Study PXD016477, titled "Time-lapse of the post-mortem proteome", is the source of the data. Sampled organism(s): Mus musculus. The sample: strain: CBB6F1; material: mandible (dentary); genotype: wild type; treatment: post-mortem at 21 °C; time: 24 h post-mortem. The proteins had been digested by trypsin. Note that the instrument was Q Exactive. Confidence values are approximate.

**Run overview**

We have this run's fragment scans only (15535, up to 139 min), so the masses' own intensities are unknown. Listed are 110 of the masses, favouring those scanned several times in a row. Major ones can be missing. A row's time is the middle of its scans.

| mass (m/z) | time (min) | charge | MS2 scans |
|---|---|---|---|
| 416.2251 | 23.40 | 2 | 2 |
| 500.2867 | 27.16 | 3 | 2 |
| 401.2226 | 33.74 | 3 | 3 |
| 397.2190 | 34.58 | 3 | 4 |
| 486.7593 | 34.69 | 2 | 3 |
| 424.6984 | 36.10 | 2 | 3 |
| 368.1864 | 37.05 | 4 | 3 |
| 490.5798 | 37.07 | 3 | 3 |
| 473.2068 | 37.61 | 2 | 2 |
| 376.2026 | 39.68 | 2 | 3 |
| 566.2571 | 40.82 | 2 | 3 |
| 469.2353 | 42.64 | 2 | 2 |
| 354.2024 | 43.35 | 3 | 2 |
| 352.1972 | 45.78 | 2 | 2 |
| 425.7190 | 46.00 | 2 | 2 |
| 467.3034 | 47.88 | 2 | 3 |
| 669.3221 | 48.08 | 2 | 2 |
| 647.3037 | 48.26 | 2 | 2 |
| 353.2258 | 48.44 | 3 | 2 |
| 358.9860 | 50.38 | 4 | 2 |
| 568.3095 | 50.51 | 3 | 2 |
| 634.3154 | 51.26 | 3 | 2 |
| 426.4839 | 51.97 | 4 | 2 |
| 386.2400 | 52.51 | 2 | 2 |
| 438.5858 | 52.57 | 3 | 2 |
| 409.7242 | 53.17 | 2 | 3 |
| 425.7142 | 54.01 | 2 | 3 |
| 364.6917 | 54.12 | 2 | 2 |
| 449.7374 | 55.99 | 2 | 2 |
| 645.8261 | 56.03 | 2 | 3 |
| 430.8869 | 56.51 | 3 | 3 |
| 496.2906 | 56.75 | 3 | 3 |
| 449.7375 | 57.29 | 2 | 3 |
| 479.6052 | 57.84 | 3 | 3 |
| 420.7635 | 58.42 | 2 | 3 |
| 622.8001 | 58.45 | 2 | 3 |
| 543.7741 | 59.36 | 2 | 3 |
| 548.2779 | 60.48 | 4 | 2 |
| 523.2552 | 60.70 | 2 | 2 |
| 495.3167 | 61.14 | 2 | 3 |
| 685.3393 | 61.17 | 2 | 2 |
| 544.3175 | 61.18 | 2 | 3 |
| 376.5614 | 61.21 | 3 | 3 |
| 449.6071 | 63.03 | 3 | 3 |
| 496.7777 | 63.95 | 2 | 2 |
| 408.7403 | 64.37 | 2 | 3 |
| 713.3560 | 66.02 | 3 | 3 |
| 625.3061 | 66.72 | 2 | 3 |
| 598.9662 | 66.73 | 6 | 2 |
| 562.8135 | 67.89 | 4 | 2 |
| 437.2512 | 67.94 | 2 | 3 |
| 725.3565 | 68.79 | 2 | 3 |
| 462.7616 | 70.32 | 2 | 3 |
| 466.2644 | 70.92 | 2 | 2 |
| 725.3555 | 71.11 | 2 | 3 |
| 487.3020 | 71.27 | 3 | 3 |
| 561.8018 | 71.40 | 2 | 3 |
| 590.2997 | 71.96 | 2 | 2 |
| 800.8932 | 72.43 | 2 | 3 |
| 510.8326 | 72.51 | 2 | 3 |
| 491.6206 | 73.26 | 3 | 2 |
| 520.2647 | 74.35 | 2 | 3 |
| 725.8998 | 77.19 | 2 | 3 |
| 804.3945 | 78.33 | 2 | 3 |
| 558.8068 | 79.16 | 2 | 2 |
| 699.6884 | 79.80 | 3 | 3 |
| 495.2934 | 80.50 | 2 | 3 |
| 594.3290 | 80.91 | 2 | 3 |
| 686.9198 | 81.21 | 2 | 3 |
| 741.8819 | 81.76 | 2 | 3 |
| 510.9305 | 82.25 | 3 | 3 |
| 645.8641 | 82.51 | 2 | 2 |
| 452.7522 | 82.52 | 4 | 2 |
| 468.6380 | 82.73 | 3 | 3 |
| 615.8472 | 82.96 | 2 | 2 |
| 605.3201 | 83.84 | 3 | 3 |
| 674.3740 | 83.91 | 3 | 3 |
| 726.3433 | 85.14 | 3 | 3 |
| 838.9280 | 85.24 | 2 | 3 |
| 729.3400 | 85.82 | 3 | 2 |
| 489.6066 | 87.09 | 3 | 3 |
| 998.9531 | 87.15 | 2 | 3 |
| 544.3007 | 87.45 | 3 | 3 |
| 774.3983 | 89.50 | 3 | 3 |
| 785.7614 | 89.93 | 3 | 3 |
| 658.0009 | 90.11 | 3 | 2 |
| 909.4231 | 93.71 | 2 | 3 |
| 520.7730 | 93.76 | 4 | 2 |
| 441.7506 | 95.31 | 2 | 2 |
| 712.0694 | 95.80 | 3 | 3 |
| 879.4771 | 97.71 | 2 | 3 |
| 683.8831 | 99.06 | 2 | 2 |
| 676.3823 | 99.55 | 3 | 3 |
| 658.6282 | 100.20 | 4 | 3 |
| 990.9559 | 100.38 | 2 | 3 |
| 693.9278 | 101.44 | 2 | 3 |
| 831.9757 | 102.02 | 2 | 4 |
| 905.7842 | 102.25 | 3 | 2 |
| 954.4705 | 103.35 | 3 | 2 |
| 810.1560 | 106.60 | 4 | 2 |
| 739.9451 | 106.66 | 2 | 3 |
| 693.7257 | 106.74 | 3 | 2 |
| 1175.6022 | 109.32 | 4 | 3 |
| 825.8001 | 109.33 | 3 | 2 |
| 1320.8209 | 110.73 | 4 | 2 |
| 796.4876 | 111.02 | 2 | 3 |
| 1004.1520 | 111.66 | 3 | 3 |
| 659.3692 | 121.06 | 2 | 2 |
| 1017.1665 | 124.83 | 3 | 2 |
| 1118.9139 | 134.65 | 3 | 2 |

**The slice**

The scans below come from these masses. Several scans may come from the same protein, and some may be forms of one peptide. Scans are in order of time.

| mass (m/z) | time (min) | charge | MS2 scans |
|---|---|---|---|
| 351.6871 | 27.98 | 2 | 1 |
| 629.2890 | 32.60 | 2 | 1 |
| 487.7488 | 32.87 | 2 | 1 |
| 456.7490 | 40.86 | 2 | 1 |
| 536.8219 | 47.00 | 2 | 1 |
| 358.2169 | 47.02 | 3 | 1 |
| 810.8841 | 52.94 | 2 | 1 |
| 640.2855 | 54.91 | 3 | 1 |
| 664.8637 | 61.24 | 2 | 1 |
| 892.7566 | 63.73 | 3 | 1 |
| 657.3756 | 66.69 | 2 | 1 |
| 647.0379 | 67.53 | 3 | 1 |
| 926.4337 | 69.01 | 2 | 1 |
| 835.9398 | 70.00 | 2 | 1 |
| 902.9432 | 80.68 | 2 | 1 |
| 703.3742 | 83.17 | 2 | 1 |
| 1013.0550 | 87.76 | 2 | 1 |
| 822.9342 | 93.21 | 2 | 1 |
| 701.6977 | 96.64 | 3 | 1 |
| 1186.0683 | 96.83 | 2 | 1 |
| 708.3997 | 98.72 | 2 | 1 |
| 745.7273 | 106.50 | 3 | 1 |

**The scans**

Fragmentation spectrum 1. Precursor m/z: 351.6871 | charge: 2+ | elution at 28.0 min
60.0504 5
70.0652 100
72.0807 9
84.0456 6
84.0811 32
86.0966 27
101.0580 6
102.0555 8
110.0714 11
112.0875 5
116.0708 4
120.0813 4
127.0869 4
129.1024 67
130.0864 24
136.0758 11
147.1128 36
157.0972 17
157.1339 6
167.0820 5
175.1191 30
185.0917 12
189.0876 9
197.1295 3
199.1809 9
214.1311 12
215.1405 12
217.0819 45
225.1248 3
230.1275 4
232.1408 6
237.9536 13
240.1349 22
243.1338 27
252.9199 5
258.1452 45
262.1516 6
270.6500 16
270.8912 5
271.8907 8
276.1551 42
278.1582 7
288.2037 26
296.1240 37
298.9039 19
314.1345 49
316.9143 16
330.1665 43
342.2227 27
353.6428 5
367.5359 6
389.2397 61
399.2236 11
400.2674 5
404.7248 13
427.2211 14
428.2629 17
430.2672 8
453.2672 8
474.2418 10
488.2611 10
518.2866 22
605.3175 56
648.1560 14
Match: SPEIISG
Confidence: moderate, 65%
Alternative assignments: none
Marked peaks:
mz,ion
70.0652,immonium P
389.2397,y4
314.1345,b3
258.1452,y3-H2O
276.1551,y3
296.1240,b3-H2O
86.0966,immonium L/I
518.2866,y5
157.0972,a2
427.2211,b4
185.0917,b2
399.2236,a4
453.2672,int(PEII)
102.0555,immonium E
84.0456,immonium E-H2O
167.0820,b2-H2O

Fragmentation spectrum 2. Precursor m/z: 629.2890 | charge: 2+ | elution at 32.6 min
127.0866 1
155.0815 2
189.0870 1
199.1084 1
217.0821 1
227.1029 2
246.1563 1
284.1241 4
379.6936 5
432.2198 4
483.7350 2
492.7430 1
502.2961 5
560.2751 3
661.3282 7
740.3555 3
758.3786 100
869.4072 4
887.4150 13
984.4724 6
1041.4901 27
Match: SEGPEPTQGEAR
Confidence: very strong, 99%
Alternative assignments: none
Marked peaks:
mz,ion
758.3786,y7
1041.4901,y10
887.4150,y8
661.3282,y6
984.4724,y9
379.6936,y7^2
284.1241,int(EGP)
869.4072,y8-H2O
432.2198,y4
560.2751,y5
483.7350,y9-H2O^2
227.1029,int(PE)
155.0815,int(GP)
492.7430,y9^2
246.1563,y2
189.0870,a2
217.0821,b2
127.0866,int(GP-CO)
199.1084,int(PT)

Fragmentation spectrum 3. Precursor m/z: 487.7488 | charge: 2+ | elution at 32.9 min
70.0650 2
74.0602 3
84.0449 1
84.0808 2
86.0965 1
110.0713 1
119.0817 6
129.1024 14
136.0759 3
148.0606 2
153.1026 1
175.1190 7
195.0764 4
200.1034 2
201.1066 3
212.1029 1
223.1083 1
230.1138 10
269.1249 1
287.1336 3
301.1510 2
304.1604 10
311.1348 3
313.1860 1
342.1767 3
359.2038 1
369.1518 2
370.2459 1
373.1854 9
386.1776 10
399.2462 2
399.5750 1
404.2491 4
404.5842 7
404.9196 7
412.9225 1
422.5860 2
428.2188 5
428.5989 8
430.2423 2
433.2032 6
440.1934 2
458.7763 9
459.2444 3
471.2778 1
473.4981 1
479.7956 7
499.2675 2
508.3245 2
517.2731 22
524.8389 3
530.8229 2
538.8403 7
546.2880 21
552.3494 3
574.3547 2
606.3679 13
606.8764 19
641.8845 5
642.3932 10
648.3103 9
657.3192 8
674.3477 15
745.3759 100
Match: TQAQLEER
Confidence: very strong, 99%
Alternative assignments: none
Marked peaks:
mz,ion
546.2880,y4
674.3477,y5
230.1138,b2
304.1604,y2
657.3192,y5-NH3
175.1190,y1
433.2032,y3
428.2188,y7-H2O^2
74.0602,a1
287.1336,y2-NH3
301.1510,b3
200.1034,int(QA)
86.0965,immonium L/I
212.1029,b2-H2O
84.0449,immonium E-H2O
313.1860,int(AQL)

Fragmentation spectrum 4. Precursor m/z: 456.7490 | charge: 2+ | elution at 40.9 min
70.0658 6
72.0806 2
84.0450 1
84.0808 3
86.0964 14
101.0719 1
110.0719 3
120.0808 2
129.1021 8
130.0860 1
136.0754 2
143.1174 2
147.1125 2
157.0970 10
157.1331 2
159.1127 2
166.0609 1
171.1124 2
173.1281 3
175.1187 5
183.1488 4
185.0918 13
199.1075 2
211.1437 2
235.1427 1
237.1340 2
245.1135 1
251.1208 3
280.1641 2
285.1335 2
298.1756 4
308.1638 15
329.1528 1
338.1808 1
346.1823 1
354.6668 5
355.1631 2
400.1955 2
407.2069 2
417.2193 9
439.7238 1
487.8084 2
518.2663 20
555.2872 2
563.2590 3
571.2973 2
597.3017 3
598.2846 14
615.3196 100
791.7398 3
Match: SPLPTANGR
Confidence: very strong, 99%
Alternative assignments: none
Marked peaks:
mz,ion
615.3196,y6
518.2663,y5
308.1638,y6^2
86.0964,immonium L/I
185.0918,b2
157.0970,a2
417.2193,y4
70.0658,immonium P
175.1187,y1
298.1756,b3
183.1488,int(PL-CO)
251.1208,y5-NH3^2
280.1641,b3-H2O
400.1955,y4-NH3
211.1437,int(PL)
199.1075,int(PT)
171.1124,int(PT-CO)
329.1528,y3-NH3
346.1823,y3

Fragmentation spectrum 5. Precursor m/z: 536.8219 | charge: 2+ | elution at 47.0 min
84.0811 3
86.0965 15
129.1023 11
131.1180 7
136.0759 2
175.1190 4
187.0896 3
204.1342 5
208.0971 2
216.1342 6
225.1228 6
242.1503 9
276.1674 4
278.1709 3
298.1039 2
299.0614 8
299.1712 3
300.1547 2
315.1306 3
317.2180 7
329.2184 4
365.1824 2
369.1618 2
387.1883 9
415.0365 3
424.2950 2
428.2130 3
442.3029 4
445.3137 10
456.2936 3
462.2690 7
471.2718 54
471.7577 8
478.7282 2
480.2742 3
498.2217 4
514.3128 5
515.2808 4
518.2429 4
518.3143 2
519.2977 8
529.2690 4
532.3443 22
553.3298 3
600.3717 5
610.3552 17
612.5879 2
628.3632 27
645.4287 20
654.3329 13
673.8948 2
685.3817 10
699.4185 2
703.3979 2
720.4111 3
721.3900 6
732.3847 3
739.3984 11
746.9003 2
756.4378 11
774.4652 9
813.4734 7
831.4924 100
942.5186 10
Match: IQGELSKLGK
Confidence: very strong, 99%
Alternative assignments: none
Marked peaks:
mz,ion
831.4924,y8
471.2718,y9-H2O^2
532.3443,y5
645.4287,y6
86.0965,immonium L/I
129.1023,y1-H2O
739.3984,b7-NH3
942.5186,y9-NH3
445.3137,y4
242.1503,b2
774.4652,y7
387.1883,int(GELS)
317.2180,y3
216.1342,int(SK)
225.1228,b2-NH3
204.1342,y2
329.2184,int(LSK)
442.3029,int(LSKL)
84.0811,immonium K-NH3
299.1712,b3
428.2130,b4
315.1306,int(QGE)
480.2742,y9^2
300.1547,int(GEL)

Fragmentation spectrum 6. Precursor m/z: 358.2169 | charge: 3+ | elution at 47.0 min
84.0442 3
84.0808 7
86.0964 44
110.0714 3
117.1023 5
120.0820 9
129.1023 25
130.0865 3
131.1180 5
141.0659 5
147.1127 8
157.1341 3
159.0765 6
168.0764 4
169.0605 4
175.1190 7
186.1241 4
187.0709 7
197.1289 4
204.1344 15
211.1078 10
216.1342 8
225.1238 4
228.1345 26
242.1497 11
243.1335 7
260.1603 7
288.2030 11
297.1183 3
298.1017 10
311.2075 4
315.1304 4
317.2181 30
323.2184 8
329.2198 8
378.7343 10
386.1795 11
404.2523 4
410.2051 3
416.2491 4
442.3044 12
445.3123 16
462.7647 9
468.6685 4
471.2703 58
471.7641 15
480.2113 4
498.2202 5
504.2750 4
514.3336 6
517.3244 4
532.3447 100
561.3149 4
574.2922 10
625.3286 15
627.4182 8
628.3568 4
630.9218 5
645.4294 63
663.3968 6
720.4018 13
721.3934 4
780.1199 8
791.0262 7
Same neutral mass as scan 5, in a different charge state and at about the same time. Shared peaks include scan 5's b2, y2, y3, y4, y5 and y6.
Match: IQGELSKLGK
Confidence: very strong, 99%
Alternative assignments: none
Marked peaks:
mz,ion
532.3447,y5
645.4294,y6
471.2703,y9-H2O^2
86.0964,immonium L/I
317.2181,y3
129.1023,y1-H2O
445.3123,y4
204.1344,y2
471.7641,y9-NH3^2
442.3044,int(LSKL)
242.1497,b2
378.7343,y7-H2O^2
216.1342,int(SK)
329.2198,int(LSK)
323.2184,y6^2
627.4182,y6-H2O
147.1127,y1
243.1335,int(EL)
84.0808,immonium K-NH3
187.0709,int(GE)
514.3336,y5-H2O
159.0765,int(GE-CO)
225.1238,b2-NH3
169.0605,int(GE-H2O)
311.2075,int(LSK-H2O)
416.2491,y8^2
186.1241,y2-H2O
315.1304,int(QGE)
297.1183,int(QGE-H2O)
130.0865,y1-NH3
410.2051,b4-H2O
84.0442,immonium E-H2O

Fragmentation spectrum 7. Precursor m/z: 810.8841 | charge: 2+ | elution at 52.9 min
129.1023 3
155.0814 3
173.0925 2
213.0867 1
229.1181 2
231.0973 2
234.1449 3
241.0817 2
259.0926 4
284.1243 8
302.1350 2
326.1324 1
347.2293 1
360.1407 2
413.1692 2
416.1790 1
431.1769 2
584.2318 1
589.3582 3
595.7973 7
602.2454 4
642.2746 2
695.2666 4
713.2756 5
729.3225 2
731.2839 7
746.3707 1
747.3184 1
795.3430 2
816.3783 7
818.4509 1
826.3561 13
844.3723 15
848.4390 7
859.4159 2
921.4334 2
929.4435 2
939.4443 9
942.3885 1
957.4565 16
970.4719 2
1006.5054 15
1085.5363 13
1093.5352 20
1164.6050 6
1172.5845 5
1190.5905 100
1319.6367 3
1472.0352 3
Match: ATEEPSGTGSDELIKS
Confidence: very strong, 99%
Alternative assignments: none
Marked peaks:
mz,ion
1190.5905,y12
1093.5352,y11
1006.5054,y10
284.1243,b3-H2O
595.7973,y12^2
848.4390,y8
1172.5845,y12-H2O
259.0926,int(EE)
1319.6367,y13
234.1449,y2
589.3582,y5
155.0814,b2-H2O
360.1407,int(TEE)
413.1692,b4-H2O
302.1350,b3
431.1769,b4
241.0817,int(EE-H2O)
231.0973,int(TE)
173.0925,b2
347.2293,y3
213.0867,int(TE-H2O)

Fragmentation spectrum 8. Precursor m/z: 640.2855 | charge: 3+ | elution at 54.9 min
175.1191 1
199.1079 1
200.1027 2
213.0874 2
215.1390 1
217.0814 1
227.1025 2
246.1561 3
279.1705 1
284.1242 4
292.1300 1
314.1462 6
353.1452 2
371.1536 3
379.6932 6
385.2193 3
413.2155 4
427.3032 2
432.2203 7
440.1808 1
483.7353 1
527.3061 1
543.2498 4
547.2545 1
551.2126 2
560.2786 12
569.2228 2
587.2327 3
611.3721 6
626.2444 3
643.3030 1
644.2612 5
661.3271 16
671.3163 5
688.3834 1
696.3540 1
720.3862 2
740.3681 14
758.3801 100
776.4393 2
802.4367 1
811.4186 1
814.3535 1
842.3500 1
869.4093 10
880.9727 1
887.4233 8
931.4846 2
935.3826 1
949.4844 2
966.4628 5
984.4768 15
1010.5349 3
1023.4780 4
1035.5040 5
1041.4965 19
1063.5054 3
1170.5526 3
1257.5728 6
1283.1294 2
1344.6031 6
Against scan 2, this peptide measures about 661.27 Da heavier. Shared peaks include scan 2's y4, y5, y6, y7, y7^2, y8, y9 and y10.
Match: SGFPDASSEGPEPTQGEAR
Confidence: very strong, 99%
Alternative assignments: none
Marked peaks:
mz,ion
758.3801,y7
1041.4965,y10
661.3271,y6
984.4768,y9
740.3681,y7-H2O
560.2786,y5
869.4093,y8-H2O
887.4233,y8
432.2203,y4
379.6932,y7^2
1257.5728,y12
1344.6031,y13
966.4628,y9-H2O
284.1242,int(PDA)
543.2498,y5-NH3
1023.4780,y10-H2O
587.2327,int(PDASSE)
246.1561,y2
371.1536,int(PDAS)
227.1025,int(PE)
213.0874,int(PD)
935.3826,b10
483.7353,y9-H2O^2
199.1079,int(PT)
175.1191,y1
292.1300,b3
217.0814,int(SE)

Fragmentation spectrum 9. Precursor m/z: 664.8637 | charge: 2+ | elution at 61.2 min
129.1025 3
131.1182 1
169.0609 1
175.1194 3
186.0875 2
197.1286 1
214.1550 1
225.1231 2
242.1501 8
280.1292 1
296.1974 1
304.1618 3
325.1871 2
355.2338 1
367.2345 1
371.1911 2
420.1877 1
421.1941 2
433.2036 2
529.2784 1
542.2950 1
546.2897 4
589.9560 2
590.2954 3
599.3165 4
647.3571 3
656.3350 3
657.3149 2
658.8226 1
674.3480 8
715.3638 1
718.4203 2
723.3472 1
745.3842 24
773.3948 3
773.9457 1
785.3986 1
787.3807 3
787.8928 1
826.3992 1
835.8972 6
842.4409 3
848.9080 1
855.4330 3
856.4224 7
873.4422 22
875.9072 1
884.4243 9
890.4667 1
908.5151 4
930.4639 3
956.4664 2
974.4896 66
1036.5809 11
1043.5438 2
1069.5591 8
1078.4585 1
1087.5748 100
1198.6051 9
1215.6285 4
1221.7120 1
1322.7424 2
Compared with scan 3, this peptide measures about 354.23 Da heavier. Shared peaks include scan 3's y1, y2, y3, y4 and y5.
Match: IQLTQAQLEER
Confidence: very strong, 99%
Alternative assignments: none
Marked peaks:
mz,ion
1087.5748,y9
974.4896,y8
745.3842,y6
873.4422,y7
1198.6051,y10-NH3
1069.5591,y9-H2O
242.1501,b2
674.3480,y5
856.4224,y7-NH3
599.3165,y10-H2O^2
1215.6285,y10
546.2897,y4
656.3350,y5-H2O
304.1618,y2
855.4330,y7-H2O
175.1194,y1
371.1911,int(QLE)
225.1231,b2-NH3
433.2036,y3
657.3149,y5-NH3
355.2338,b3
214.1550,a2

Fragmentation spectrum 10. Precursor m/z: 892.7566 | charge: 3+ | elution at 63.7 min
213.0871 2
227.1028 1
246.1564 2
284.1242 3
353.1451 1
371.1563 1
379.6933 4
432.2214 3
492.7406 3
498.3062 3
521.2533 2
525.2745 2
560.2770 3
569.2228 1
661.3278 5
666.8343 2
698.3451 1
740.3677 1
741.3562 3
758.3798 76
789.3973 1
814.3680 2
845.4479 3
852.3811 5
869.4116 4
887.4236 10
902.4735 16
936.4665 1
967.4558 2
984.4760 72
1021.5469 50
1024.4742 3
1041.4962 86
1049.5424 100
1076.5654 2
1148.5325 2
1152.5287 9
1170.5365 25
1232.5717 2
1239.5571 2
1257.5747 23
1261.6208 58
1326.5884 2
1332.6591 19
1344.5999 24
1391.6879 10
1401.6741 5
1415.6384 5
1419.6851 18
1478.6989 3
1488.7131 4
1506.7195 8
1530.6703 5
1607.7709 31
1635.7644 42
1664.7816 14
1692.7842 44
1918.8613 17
Relative to scan 8, this peptide measures about 757.41 Da heavier. Recurring here: scan 8's y6, y7, y7^2, y8, y9, y10, y12 and y13. Moved by the same mass: scan 8's b3 to 1049.5424 (b9 here), b10 to 1692.7842 (b16 here).
Match: IVERPYSGFPDASSEGPEPTQGEAR
Confidence: very strong, 99%
Alternative assignments: none
Marked peaks:
mz,ion
1049.5424,b9
1041.4962,y10
758.3798,y7
984.4760,y9
1261.6208,b11
1021.5469,a9
1692.7842,b16
1635.7644,b15
1607.7709,a15
1170.5365,y11
1344.5999,y13
1257.5747,y12
1332.6591,b12
1419.6851,b13
1918.8613,b18
902.4735,b8
1664.7816,a16
1391.6879,a13
887.4236,y8
1152.5287,y11-H2O
1506.7195,b14
1415.6384,y14
1401.6741,b13-H2O
1530.6703,y15
661.3278,y6
869.4116,y8-H2O
1488.7131,b14-H2O
379.6933,y7^2
432.2214,y4
741.3562,y7-NH3
284.1242,int(PDA)
492.7406,y9^2
560.2770,y5
1024.4742,y10-NH3
498.3062,b4
845.4479,b7
967.4558,y9-NH3
521.2533,y10^2
1326.5884,y13-H2O
213.0871,int(PD)
1239.5571,y12-H2O
814.3680,y16^2
246.1564,y2
525.2745,b9^2
666.8343,b12^2
740.3677,y7-H2O
227.1028,int(PE)
371.1563,int(PDAS)

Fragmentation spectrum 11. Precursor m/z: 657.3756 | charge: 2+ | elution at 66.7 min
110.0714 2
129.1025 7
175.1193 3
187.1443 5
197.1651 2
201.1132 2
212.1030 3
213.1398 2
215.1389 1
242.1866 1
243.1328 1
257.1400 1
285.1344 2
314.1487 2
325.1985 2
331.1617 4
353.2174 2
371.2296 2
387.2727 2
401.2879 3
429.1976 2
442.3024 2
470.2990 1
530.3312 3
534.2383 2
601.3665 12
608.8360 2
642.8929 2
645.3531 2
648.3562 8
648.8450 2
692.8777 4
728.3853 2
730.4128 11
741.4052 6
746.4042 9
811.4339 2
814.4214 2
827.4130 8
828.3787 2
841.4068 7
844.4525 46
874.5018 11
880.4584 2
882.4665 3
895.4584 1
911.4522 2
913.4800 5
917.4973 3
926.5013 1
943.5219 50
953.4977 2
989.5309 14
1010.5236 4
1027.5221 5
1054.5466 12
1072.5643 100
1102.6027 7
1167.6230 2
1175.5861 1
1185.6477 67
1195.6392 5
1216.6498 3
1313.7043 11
Match: KLEVNEAELLR
Confidence: very strong, 99%
Alternative assignments: none
Marked peaks:
mz,ion
1072.5643,y9
1185.6477,y10
943.5219,y8
844.4525,y7
1054.5466,y9-H2O
601.3665,y5
730.4128,y6
530.3312,y4
175.1193,y1
401.2879,y3
353.2174,b3-H2O
371.2296,b3
442.3024,a4
895.4584,b8-H2O
470.2990,b4
926.5013,y8-NH3
215.1389,int(LE-CO)
242.1866,b2
243.1328,int(LE)

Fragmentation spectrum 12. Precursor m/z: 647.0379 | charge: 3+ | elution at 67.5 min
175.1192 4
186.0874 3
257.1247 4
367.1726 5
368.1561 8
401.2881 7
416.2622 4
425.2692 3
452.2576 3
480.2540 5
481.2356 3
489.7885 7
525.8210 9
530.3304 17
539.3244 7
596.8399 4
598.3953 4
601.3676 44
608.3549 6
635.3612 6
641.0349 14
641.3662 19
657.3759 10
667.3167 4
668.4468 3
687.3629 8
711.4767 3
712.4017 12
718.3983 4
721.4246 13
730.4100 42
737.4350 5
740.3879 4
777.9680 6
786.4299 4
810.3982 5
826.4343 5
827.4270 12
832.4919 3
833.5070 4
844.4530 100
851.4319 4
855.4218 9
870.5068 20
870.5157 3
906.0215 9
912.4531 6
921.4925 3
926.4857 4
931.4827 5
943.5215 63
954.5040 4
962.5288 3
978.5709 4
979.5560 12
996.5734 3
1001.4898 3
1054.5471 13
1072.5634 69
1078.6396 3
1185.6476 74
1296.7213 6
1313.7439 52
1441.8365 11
Relative to scan 11, this peptide measures about 625.36 Da heavier. Shared peaks include scan 11's y3, y4, y5, y6, y7, y8, y9 and y10.
Match: QAGQIKKLEVNEAELLR
Confidence: very strong, 99%
Alternative assignments: none
Marked peaks:
mz,ion
844.4530,y7
1185.6476,y10
1072.5634,y9
943.5215,y8
1313.7439,y11
601.3676,y5
730.4100,y6
870.5068,y15^2
641.3662,prec-NH3^3
530.3304,y4
641.0349,prec-H2O^3
1054.5471,y9-H2O
721.4246,y12^2
979.5560,b9-NH3
712.4017,y6-H2O
827.4270,y7-NH3
1441.8365,y12
657.3759,y11^2
906.0215,y16^2
368.1561,b4-NH3
401.2881,y3
489.7885,b9-H2O^2
539.3244,b10-H2O^2
608.3549,b6-H2O
1296.7213,y11-NH3
777.9680,y13^2
737.4350,b7-NH3
480.2540,b5-H2O
367.1726,b4-H2O
596.8399,b11-NH3^2
978.5709,b9-H2O
257.1247,b3
175.1192,y1
425.2692,b8-H2O^2
186.0874,int(GQ)

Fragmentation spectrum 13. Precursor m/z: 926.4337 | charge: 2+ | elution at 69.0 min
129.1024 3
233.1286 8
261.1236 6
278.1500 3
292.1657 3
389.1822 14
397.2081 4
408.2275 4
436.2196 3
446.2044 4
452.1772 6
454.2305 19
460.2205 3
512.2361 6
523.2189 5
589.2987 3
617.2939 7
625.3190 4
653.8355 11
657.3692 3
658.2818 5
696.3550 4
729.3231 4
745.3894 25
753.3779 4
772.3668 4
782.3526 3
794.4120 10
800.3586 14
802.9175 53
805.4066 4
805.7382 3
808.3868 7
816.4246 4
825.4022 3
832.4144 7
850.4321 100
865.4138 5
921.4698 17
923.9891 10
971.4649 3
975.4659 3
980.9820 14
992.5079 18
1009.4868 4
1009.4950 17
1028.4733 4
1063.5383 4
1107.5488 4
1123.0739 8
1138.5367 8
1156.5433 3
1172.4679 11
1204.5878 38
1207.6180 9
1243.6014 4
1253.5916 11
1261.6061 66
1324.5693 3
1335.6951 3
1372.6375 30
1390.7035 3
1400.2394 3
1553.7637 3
Match: MAPYQGPDAAPGALDYKS
Confidence: very strong, 99%
Alternative assignments: none
Marked peaks:
mz,ion
850.4321,y8
1261.6061,y13
1204.5878,y12
1372.6375,y14-NH3
454.2305,int(PGALD)
992.5079,y10
921.4698,y9
389.1822,int(PYQ)
233.1286,int(PY-CO)
617.2939,int(PGALDY)
832.4144,y8-H2O
512.2361,y4
261.1236,int(PY)
658.2818,int(PYQGPD)
446.2044,int(PYQG)
625.3190,y5
1243.6014,y13-H2O
397.2081,y3
753.3779,y7
696.3550,y6
825.4022,y16^2
292.1657,int(YK)
460.2205,int(APYQ)

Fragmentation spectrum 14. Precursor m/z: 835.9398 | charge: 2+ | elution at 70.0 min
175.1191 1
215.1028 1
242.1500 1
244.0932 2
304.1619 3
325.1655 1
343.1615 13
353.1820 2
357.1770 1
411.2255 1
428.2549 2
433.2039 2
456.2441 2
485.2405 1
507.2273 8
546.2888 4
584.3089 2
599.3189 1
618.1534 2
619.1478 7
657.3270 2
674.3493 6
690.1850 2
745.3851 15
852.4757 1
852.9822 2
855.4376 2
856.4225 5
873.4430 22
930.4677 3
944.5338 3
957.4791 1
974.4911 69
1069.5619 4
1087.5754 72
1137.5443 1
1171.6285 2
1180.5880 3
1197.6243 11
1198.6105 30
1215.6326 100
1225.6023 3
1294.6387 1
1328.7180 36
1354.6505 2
Relative to scan 9, the neutral mass is about 342.15 Da heavier. The peaks in common include scan 9's y3, y4, y5, y6, y7, y8, y9 and y10. Shifted by that mass: that scan's b2 to 584.3089 (b5 here).
Match: VDQIQLTQAQLEER
Confidence: very strong, 99%
Alternative assignments: none
Marked peaks:
mz,ion
1215.6326,y10
1087.5754,y9
974.4911,y8
1328.7180,y11
1198.6105,y10-NH3
873.4430,y7
745.3851,y6
343.1615,b3
1197.6243,y10-H2O
674.3493,y5
856.4225,y7-NH3
1069.5619,y9-H2O
546.2888,y4
304.1619,y2
456.2441,b4
244.0932,int(DQ)
855.4376,y7-H2O
433.2039,y3
584.3089,b5
657.3270,y5-NH3
242.1500,int(QI)
215.1028,b2
357.1770,int(DQI)
599.3189,y10-H2O^2
175.1191,y1

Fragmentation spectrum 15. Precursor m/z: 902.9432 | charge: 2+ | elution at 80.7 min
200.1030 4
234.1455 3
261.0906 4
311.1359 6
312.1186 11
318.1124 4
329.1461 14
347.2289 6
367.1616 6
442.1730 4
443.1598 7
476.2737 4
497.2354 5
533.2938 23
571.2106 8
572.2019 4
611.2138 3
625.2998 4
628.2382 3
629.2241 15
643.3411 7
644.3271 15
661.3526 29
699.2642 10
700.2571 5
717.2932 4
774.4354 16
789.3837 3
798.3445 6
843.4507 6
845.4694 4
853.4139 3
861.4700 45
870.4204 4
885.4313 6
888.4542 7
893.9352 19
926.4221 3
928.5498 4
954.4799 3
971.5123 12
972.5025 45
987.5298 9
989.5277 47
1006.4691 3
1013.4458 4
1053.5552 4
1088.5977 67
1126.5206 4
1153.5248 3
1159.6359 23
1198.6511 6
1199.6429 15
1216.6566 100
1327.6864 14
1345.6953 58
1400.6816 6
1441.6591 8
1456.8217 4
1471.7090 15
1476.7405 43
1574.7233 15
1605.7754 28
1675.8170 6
Match: QAEMEGAVQSIQGELSK
Confidence: very strong, 99%
Alternative assignments: none
Marked peaks:
mz,ion
1216.6566,y12
1088.5977,y10
1345.6953,y13
989.5277,y9
972.5025,y9-NH3
861.4700,y8
1476.7405,y14
661.3526,y6
1605.7754,y15
1159.6359,y11
533.2938,y5
893.9352,prec-H2O^2
774.4354,y7
644.3271,y6-NH3
629.2241,b6-NH3
1327.6864,y13-H2O
329.1461,b3
971.5123,y9-H2O
312.1186,b3-NH3
643.3411,y6-H2O
443.1598,b4-NH3
843.4507,y8-H2O
798.3445,b8-H2O
311.1359,b3-H2O
347.2289,y3
1198.6511,y12-H2O
700.2571,b7-NH3
1126.5206,b11-H2O
717.2932,b7
200.1030,b2
442.1730,b4-H2O
572.2019,b5-NH3
1013.4458,b10-H2O
476.2737,y4
318.1124,int(MEG)
261.0906,int(EM)
234.1455,y2
628.2382,b6-H2O

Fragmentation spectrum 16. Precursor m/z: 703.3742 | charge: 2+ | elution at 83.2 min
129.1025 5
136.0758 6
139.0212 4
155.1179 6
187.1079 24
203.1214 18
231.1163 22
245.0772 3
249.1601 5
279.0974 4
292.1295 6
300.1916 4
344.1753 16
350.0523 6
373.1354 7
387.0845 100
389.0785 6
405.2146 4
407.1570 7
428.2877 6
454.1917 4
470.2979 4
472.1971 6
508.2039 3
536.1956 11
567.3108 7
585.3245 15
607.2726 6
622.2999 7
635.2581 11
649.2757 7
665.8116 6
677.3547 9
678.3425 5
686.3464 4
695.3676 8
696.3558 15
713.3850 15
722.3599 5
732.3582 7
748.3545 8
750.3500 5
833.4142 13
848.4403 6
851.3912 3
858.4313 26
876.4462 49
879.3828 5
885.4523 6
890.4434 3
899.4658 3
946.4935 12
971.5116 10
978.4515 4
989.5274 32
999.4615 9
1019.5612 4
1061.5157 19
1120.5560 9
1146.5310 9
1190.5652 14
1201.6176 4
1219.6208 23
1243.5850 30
Match: VMIYQDEVKLPA
Confidence: very strong, 99%
Alternative assignments: none
Marked peaks:
mz,ion
187.1079,y2
1219.6208,b10
231.1163,b2
203.1214,a2
428.2877,y4
136.0758,immonium Y
879.3828,b7
750.3500,b6
300.1916,y3
978.4515,b8
1201.6176,b10-H2O
899.4658,y8
851.3912,a7

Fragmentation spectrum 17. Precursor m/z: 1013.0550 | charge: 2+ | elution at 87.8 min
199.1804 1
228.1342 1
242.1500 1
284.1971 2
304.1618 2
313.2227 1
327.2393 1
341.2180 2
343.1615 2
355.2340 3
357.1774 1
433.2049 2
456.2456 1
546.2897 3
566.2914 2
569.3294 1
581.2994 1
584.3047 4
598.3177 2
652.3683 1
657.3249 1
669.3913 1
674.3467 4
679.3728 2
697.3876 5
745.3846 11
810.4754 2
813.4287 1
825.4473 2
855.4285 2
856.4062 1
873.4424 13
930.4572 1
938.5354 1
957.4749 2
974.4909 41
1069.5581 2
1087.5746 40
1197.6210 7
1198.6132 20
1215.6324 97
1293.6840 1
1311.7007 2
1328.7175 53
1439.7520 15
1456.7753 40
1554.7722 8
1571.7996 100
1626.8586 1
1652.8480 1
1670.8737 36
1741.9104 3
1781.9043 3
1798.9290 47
Compared with scan 14, the neutral mass is about 354.23 Da heavier. The peaks in common include scan 14's y4, y5, y6, y7, y8, y9, y10 and y11. Shifted by that mass: that scan's b2 to 569.3294 (b6 here), b3 to 697.3876 (b7 here), b4 to 810.4754 (b8 here), b5 to 938.5354 (b9 here).
Match: IIGAVDQIQLTQAQLEER
Confidence: very strong, 99%
Alternative assignments: none
Marked peaks:
mz,ion
1571.7996,y13
1215.6324,y10
1328.7175,y11
1798.9290,y16
974.4909,y8
1087.5746,y9
1456.7753,y12
1670.8737,y14
1198.6132,y10-NH3
1439.7520,y12-NH3
873.4424,y7
745.3846,y6
1554.7722,y13-NH3
1197.6210,y10-H2O
697.3876,b7
674.3467,y5
546.2897,y4
1741.9104,y15
355.2340,b4
1781.9043,y16-NH3
1069.5581,y9-H2O
284.1971,b3
855.4285,y7-H2O
343.1615,int(VDQ)
304.1618,y2
433.2049,y3
679.3728,b7-H2O
341.2180,int(IGAV)
1311.7007,y11-NH3
810.4754,b8
456.2456,int(VDQI)
199.1804,a2
1652.8480,y14-H2O
938.5354,b9
242.1500,int(QI)
357.1774,int(DQI)
569.3294,b6
657.3249,y5-NH3
327.2393,a4
669.3913,a7
228.1342,int(GAV)

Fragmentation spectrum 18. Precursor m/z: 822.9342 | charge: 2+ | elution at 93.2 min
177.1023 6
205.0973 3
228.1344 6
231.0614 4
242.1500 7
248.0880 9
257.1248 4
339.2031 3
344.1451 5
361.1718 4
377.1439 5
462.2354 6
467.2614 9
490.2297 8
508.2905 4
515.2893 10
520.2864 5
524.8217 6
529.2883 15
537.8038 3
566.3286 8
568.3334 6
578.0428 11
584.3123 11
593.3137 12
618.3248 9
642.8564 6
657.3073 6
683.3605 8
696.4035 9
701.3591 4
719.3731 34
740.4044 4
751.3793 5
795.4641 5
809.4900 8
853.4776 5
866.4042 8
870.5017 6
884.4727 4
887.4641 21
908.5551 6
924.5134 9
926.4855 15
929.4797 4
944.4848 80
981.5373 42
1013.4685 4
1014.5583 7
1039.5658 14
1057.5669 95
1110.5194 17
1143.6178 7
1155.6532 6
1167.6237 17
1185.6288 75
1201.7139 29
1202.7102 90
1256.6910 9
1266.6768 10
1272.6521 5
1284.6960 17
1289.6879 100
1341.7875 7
Match: GFGDLKTPAGLQVLND
Confidence: very strong, 99%
Alternative assignments: none
Marked peaks:
mz,ion
1057.5669,b11
944.4848,b10
1185.6288,b12
719.3731,b7
887.4641,b9
1284.6960,b13
1167.6237,b12-H2O
529.2883,b11^2
1039.5658,b11-H2O
593.3137,b12^2
584.3123,b12-H2O^2
1266.6768,b13-H2O
467.2614,int(PAGLQ)
618.3248,b6
248.0880,y2
490.2297,b5
566.3286,int(PAGLQV)
242.1500,int(LQ)
177.1023,a2
642.8564,b13^2
462.2354,a5
228.1344,int(QV)
520.2864,b11-H2O^2
377.1439,b4
344.1451,y3-NH3
231.0614,y2-NH3
701.3591,b7-H2O
361.1718,y3
205.0973,b2
339.2031,int(PAGL)

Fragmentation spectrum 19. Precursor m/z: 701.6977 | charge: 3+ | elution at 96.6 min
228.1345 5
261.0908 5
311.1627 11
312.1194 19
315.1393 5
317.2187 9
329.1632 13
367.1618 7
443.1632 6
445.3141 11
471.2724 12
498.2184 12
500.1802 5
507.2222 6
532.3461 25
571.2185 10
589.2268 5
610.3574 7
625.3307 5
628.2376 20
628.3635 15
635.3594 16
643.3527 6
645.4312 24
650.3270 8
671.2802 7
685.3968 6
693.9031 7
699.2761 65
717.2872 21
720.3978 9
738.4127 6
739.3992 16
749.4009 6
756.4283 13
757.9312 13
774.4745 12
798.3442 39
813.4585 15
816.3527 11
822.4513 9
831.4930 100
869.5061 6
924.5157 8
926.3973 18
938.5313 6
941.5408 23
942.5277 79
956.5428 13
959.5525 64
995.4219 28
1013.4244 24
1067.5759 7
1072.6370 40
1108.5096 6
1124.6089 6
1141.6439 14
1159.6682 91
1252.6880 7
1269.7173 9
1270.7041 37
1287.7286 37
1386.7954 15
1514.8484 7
Relative to scan 15, the neutral mass is about 298.20 Da heavier. The peaks in common include scan 15's b7. Shifted by that mass: that scan's y2 to 532.3461 (y5 here), y3 to 645.4312 (y6 here), y4 to 774.4745 (y7 here), y5 to 831.4930 (y8 here), y6 to 959.5525 (y9 here).
Match: QAEMEGAVQSIQGELSKLGK
Confidence: very strong, 99%
Alternative assignments: none
Marked peaks:
mz,ion
831.4930,y8
1159.6682,y11
942.5277,y9-NH3
699.2761,b7-H2O
959.5525,y9
1072.6370,y10
798.3442,b8-H2O
1287.7286,y12
1270.7041,y12-NH3
532.3461,y5
645.4312,y6
941.5408,y9-H2O
717.2872,b7
628.2376,b6-H2O
312.1194,b3-NH3
926.3973,b9-H2O
635.3594,y12-H2O^2
1386.7954,y13
757.9312,y15^2
774.4745,y7
471.2724,y9-H2O^2
445.3141,y4
816.3527,b8
571.2185,b5-H2O
317.2187,y3
822.4513,y16^2
1269.7173,y12-H2O
1514.8484,y15
693.9031,y13^2
443.1632,b4-NH3
589.2268,b5
261.0908,int(EM)
228.1345,int(VQ)

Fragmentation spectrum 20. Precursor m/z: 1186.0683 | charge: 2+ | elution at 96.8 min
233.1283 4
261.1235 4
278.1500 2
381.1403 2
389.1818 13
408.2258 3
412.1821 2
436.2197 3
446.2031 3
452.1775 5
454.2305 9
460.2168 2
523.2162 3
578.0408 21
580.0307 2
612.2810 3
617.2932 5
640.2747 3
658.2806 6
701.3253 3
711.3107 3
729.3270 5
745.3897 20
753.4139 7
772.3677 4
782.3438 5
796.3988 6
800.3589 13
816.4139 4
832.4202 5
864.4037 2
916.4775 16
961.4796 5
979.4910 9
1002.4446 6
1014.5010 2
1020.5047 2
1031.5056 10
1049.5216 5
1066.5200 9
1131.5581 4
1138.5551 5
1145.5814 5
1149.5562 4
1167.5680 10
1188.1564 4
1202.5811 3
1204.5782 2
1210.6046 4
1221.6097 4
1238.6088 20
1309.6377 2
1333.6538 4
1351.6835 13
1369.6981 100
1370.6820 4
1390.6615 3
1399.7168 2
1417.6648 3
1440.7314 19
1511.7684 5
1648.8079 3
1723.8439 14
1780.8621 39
Against scan 13, this peptide measures about 519.27 Da heavier. Moved by the same mass: that scan's y3 to 916.4775 (y8 here), y4 to 1031.5056 (y9 here), y8 to 1369.6981 (y13 here), y9 to 1440.7314 (y14 here), y10 to 1511.7684 (y15 here).
Match: MAPYQGPDAAPGALDYKSFSTAL
Confidence: strong, 90%
Alternative assignments: none
Marked peaks:
mz,ion
1369.6981,y13
1780.8621,y18
1440.7314,y14
916.4775,y8
1723.8439,y17
389.1818,int(PYQ)
1351.6835,y13-H2O
1031.5056,y9
454.2305,int(PGALD)
753.4139,y7
658.2806,int(PYQGPD)
1002.4446,b10
617.2932,int(PGALDY)
1511.7684,y15
233.1283,int(PY-CO)
261.1235,int(PY)
446.2031,int(PYQG)
460.2168,int(APYQ)

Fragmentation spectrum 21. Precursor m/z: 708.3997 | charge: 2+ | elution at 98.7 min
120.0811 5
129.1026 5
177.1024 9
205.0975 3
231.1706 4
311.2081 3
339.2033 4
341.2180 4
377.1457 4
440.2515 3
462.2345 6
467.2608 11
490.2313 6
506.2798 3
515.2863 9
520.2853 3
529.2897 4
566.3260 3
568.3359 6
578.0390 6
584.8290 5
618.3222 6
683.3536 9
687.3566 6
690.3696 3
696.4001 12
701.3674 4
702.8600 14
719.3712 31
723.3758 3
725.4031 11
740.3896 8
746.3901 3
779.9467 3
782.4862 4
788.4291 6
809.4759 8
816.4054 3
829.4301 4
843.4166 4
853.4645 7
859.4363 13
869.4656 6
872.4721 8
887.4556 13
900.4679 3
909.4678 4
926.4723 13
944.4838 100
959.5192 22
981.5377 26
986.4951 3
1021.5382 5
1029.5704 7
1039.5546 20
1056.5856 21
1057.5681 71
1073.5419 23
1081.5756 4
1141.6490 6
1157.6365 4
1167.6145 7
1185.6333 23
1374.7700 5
Compared with scan 18, this peptide measures about 229.07 Da lighter. Shared peaks include scan 18's b5, b6, b7, b9, b10, b11, b11^2 and b12.
Match: GFGDLKTPAGLQVL
Confidence: very strong, 99%
Alternative assignments: none
Marked peaks:
mz,ion
944.4838,b10
1057.5681,b11
719.3712,b7
1185.6333,b12
1039.5546,b11-H2O
887.4556,b9
926.4723,b10-H2O
467.2608,int(PAGLQ)
177.1024,a2
1029.5704,a11
1167.6145,b12-H2O
618.3222,b6
462.2345,a5
490.2313,b5
120.0811,immonium F
231.1706,y2
701.3674,b7-H2O
377.1457,b4
1157.6365,a12
529.2897,b11^2
341.2180,y3-H2O
339.2033,int(PAGL)
205.0975,b2
566.3260,int(PAGLQV)
520.2853,b11-H2O^2

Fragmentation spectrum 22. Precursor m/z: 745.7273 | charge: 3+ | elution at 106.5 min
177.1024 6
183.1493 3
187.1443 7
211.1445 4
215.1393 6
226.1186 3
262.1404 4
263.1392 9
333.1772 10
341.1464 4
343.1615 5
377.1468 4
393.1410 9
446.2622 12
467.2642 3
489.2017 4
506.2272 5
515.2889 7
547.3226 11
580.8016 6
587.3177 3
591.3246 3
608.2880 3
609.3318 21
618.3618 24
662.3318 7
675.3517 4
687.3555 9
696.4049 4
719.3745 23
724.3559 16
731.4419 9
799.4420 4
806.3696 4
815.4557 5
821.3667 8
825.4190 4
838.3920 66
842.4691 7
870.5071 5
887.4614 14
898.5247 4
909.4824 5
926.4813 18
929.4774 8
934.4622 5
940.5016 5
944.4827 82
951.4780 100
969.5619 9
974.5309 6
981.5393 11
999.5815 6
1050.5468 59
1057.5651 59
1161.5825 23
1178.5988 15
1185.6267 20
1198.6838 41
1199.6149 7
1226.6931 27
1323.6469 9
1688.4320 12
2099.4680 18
Against scan 18, this peptide measures about 590.31 Da heavier. Shared peaks include scan 18's b4, b7, b9, b10, b11 and b12. Moved by the same mass: scan 18's y2 to 838.3920 (y7 here), y3 to 951.4780 (y8 here).
Match: GFGDLKTPAGLQVLNDYLADK
Confidence: very strong, 99%
Alternative assignments: none
Marked peaks:
mz,ion
951.4780,y8
944.4827,b10
838.3920,y7
1050.5468,y9
1057.5651,b11
1161.5825,y10-NH3
719.3745,b7
609.3318,y5
1185.6267,b12
926.4813,b10-H2O
724.3559,y6
1178.5988,y10
887.4614,b9
446.2622,y4
333.1772,y3
393.1410,int(NDY)
821.3667,y7-NH3
177.1024,a2
580.8016,y10-H2O^2
343.1615,int(LND)
506.2272,int(LNDY)
934.4622,y8-NH3
377.1468,b4
262.1404,y2
226.1186,int(PAG)
467.2642,int(PAGLQ)

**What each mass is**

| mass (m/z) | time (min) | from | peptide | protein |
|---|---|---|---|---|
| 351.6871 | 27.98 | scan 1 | SPEIISG (uncertain) | Mpc1, if the peptide is right |
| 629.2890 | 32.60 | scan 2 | SEGPEPTQGEAR | Cavin1 |
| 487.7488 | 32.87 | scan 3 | TQAQLEER | Cavin1 |
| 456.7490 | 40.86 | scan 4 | SPLPTANGR | Hpx |
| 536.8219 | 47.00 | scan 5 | IQGELSKLGK | Cavin1 |
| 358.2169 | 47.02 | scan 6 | IQGELSKLGK | Cavin1 |
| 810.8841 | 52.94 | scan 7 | ATEEPSGTGSDELIKS | Cavin1 |
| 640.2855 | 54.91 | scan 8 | SGFPDASSEGPEPTQGEAR | Cavin1 |
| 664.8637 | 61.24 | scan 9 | IQLTQAQLEER | Cavin1 |
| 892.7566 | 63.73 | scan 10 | IVERPYSGFPDASSEGPEPTQGEAR | Cavin1 |
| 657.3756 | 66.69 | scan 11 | KLEVNEAELLR | Cavin1 |
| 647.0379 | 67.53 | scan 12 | QAGQIKKLEVNEAELLR | Cavin1 |
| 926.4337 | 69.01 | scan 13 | MAPYQGPDAAPGALDYKS | Actn4 |
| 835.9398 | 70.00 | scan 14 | VDQIQLTQAQLEER | Cavin1 |
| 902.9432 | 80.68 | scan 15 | QAEMEGAVQSIQGELSK | Cavin1 |
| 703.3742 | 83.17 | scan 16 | VMIYQDEVKLPA | Cavin1 |
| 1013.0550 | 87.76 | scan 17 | IIGAVDQIQLTQAQLEER | Cavin1 |
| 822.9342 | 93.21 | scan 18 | GFGDLKTPAGLQVLND | Eef1b |
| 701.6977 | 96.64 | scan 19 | QAEMEGAVQSIQGELSKLGK | Cavin1 |
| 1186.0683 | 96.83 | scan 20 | MAPYQGPDAAPGALDYKSFSTAL | Actn4 |
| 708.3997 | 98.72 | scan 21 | GFGDLKTPAGLQVL | Eef1b |
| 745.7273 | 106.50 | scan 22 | GFGDLKTPAGLQVLNDYLADK | Eef1b |

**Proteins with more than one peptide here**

- Scans 2, 3, 5, 6, 7, 8, 9, 10, 11, 12, 14, 15, 16, 17 and 19: 14 peptides of Caveolae-associated protein 1 (Cavin1, O54724). These scans cover residues 8-48, 63-100, 133-149 and 155-166 of its 392 residues.
- Scans 13 and 20: 2 peptides of Alpha-actinin-4 (Actn4, P57780). These scans cover residues 884-906 of its 912 residues.
- Scans 18, 21 and 22: 3 peptides of Elongation factor 1-beta (Eef1b, O70251). These scans cover residues 2-22 of its 225 residues.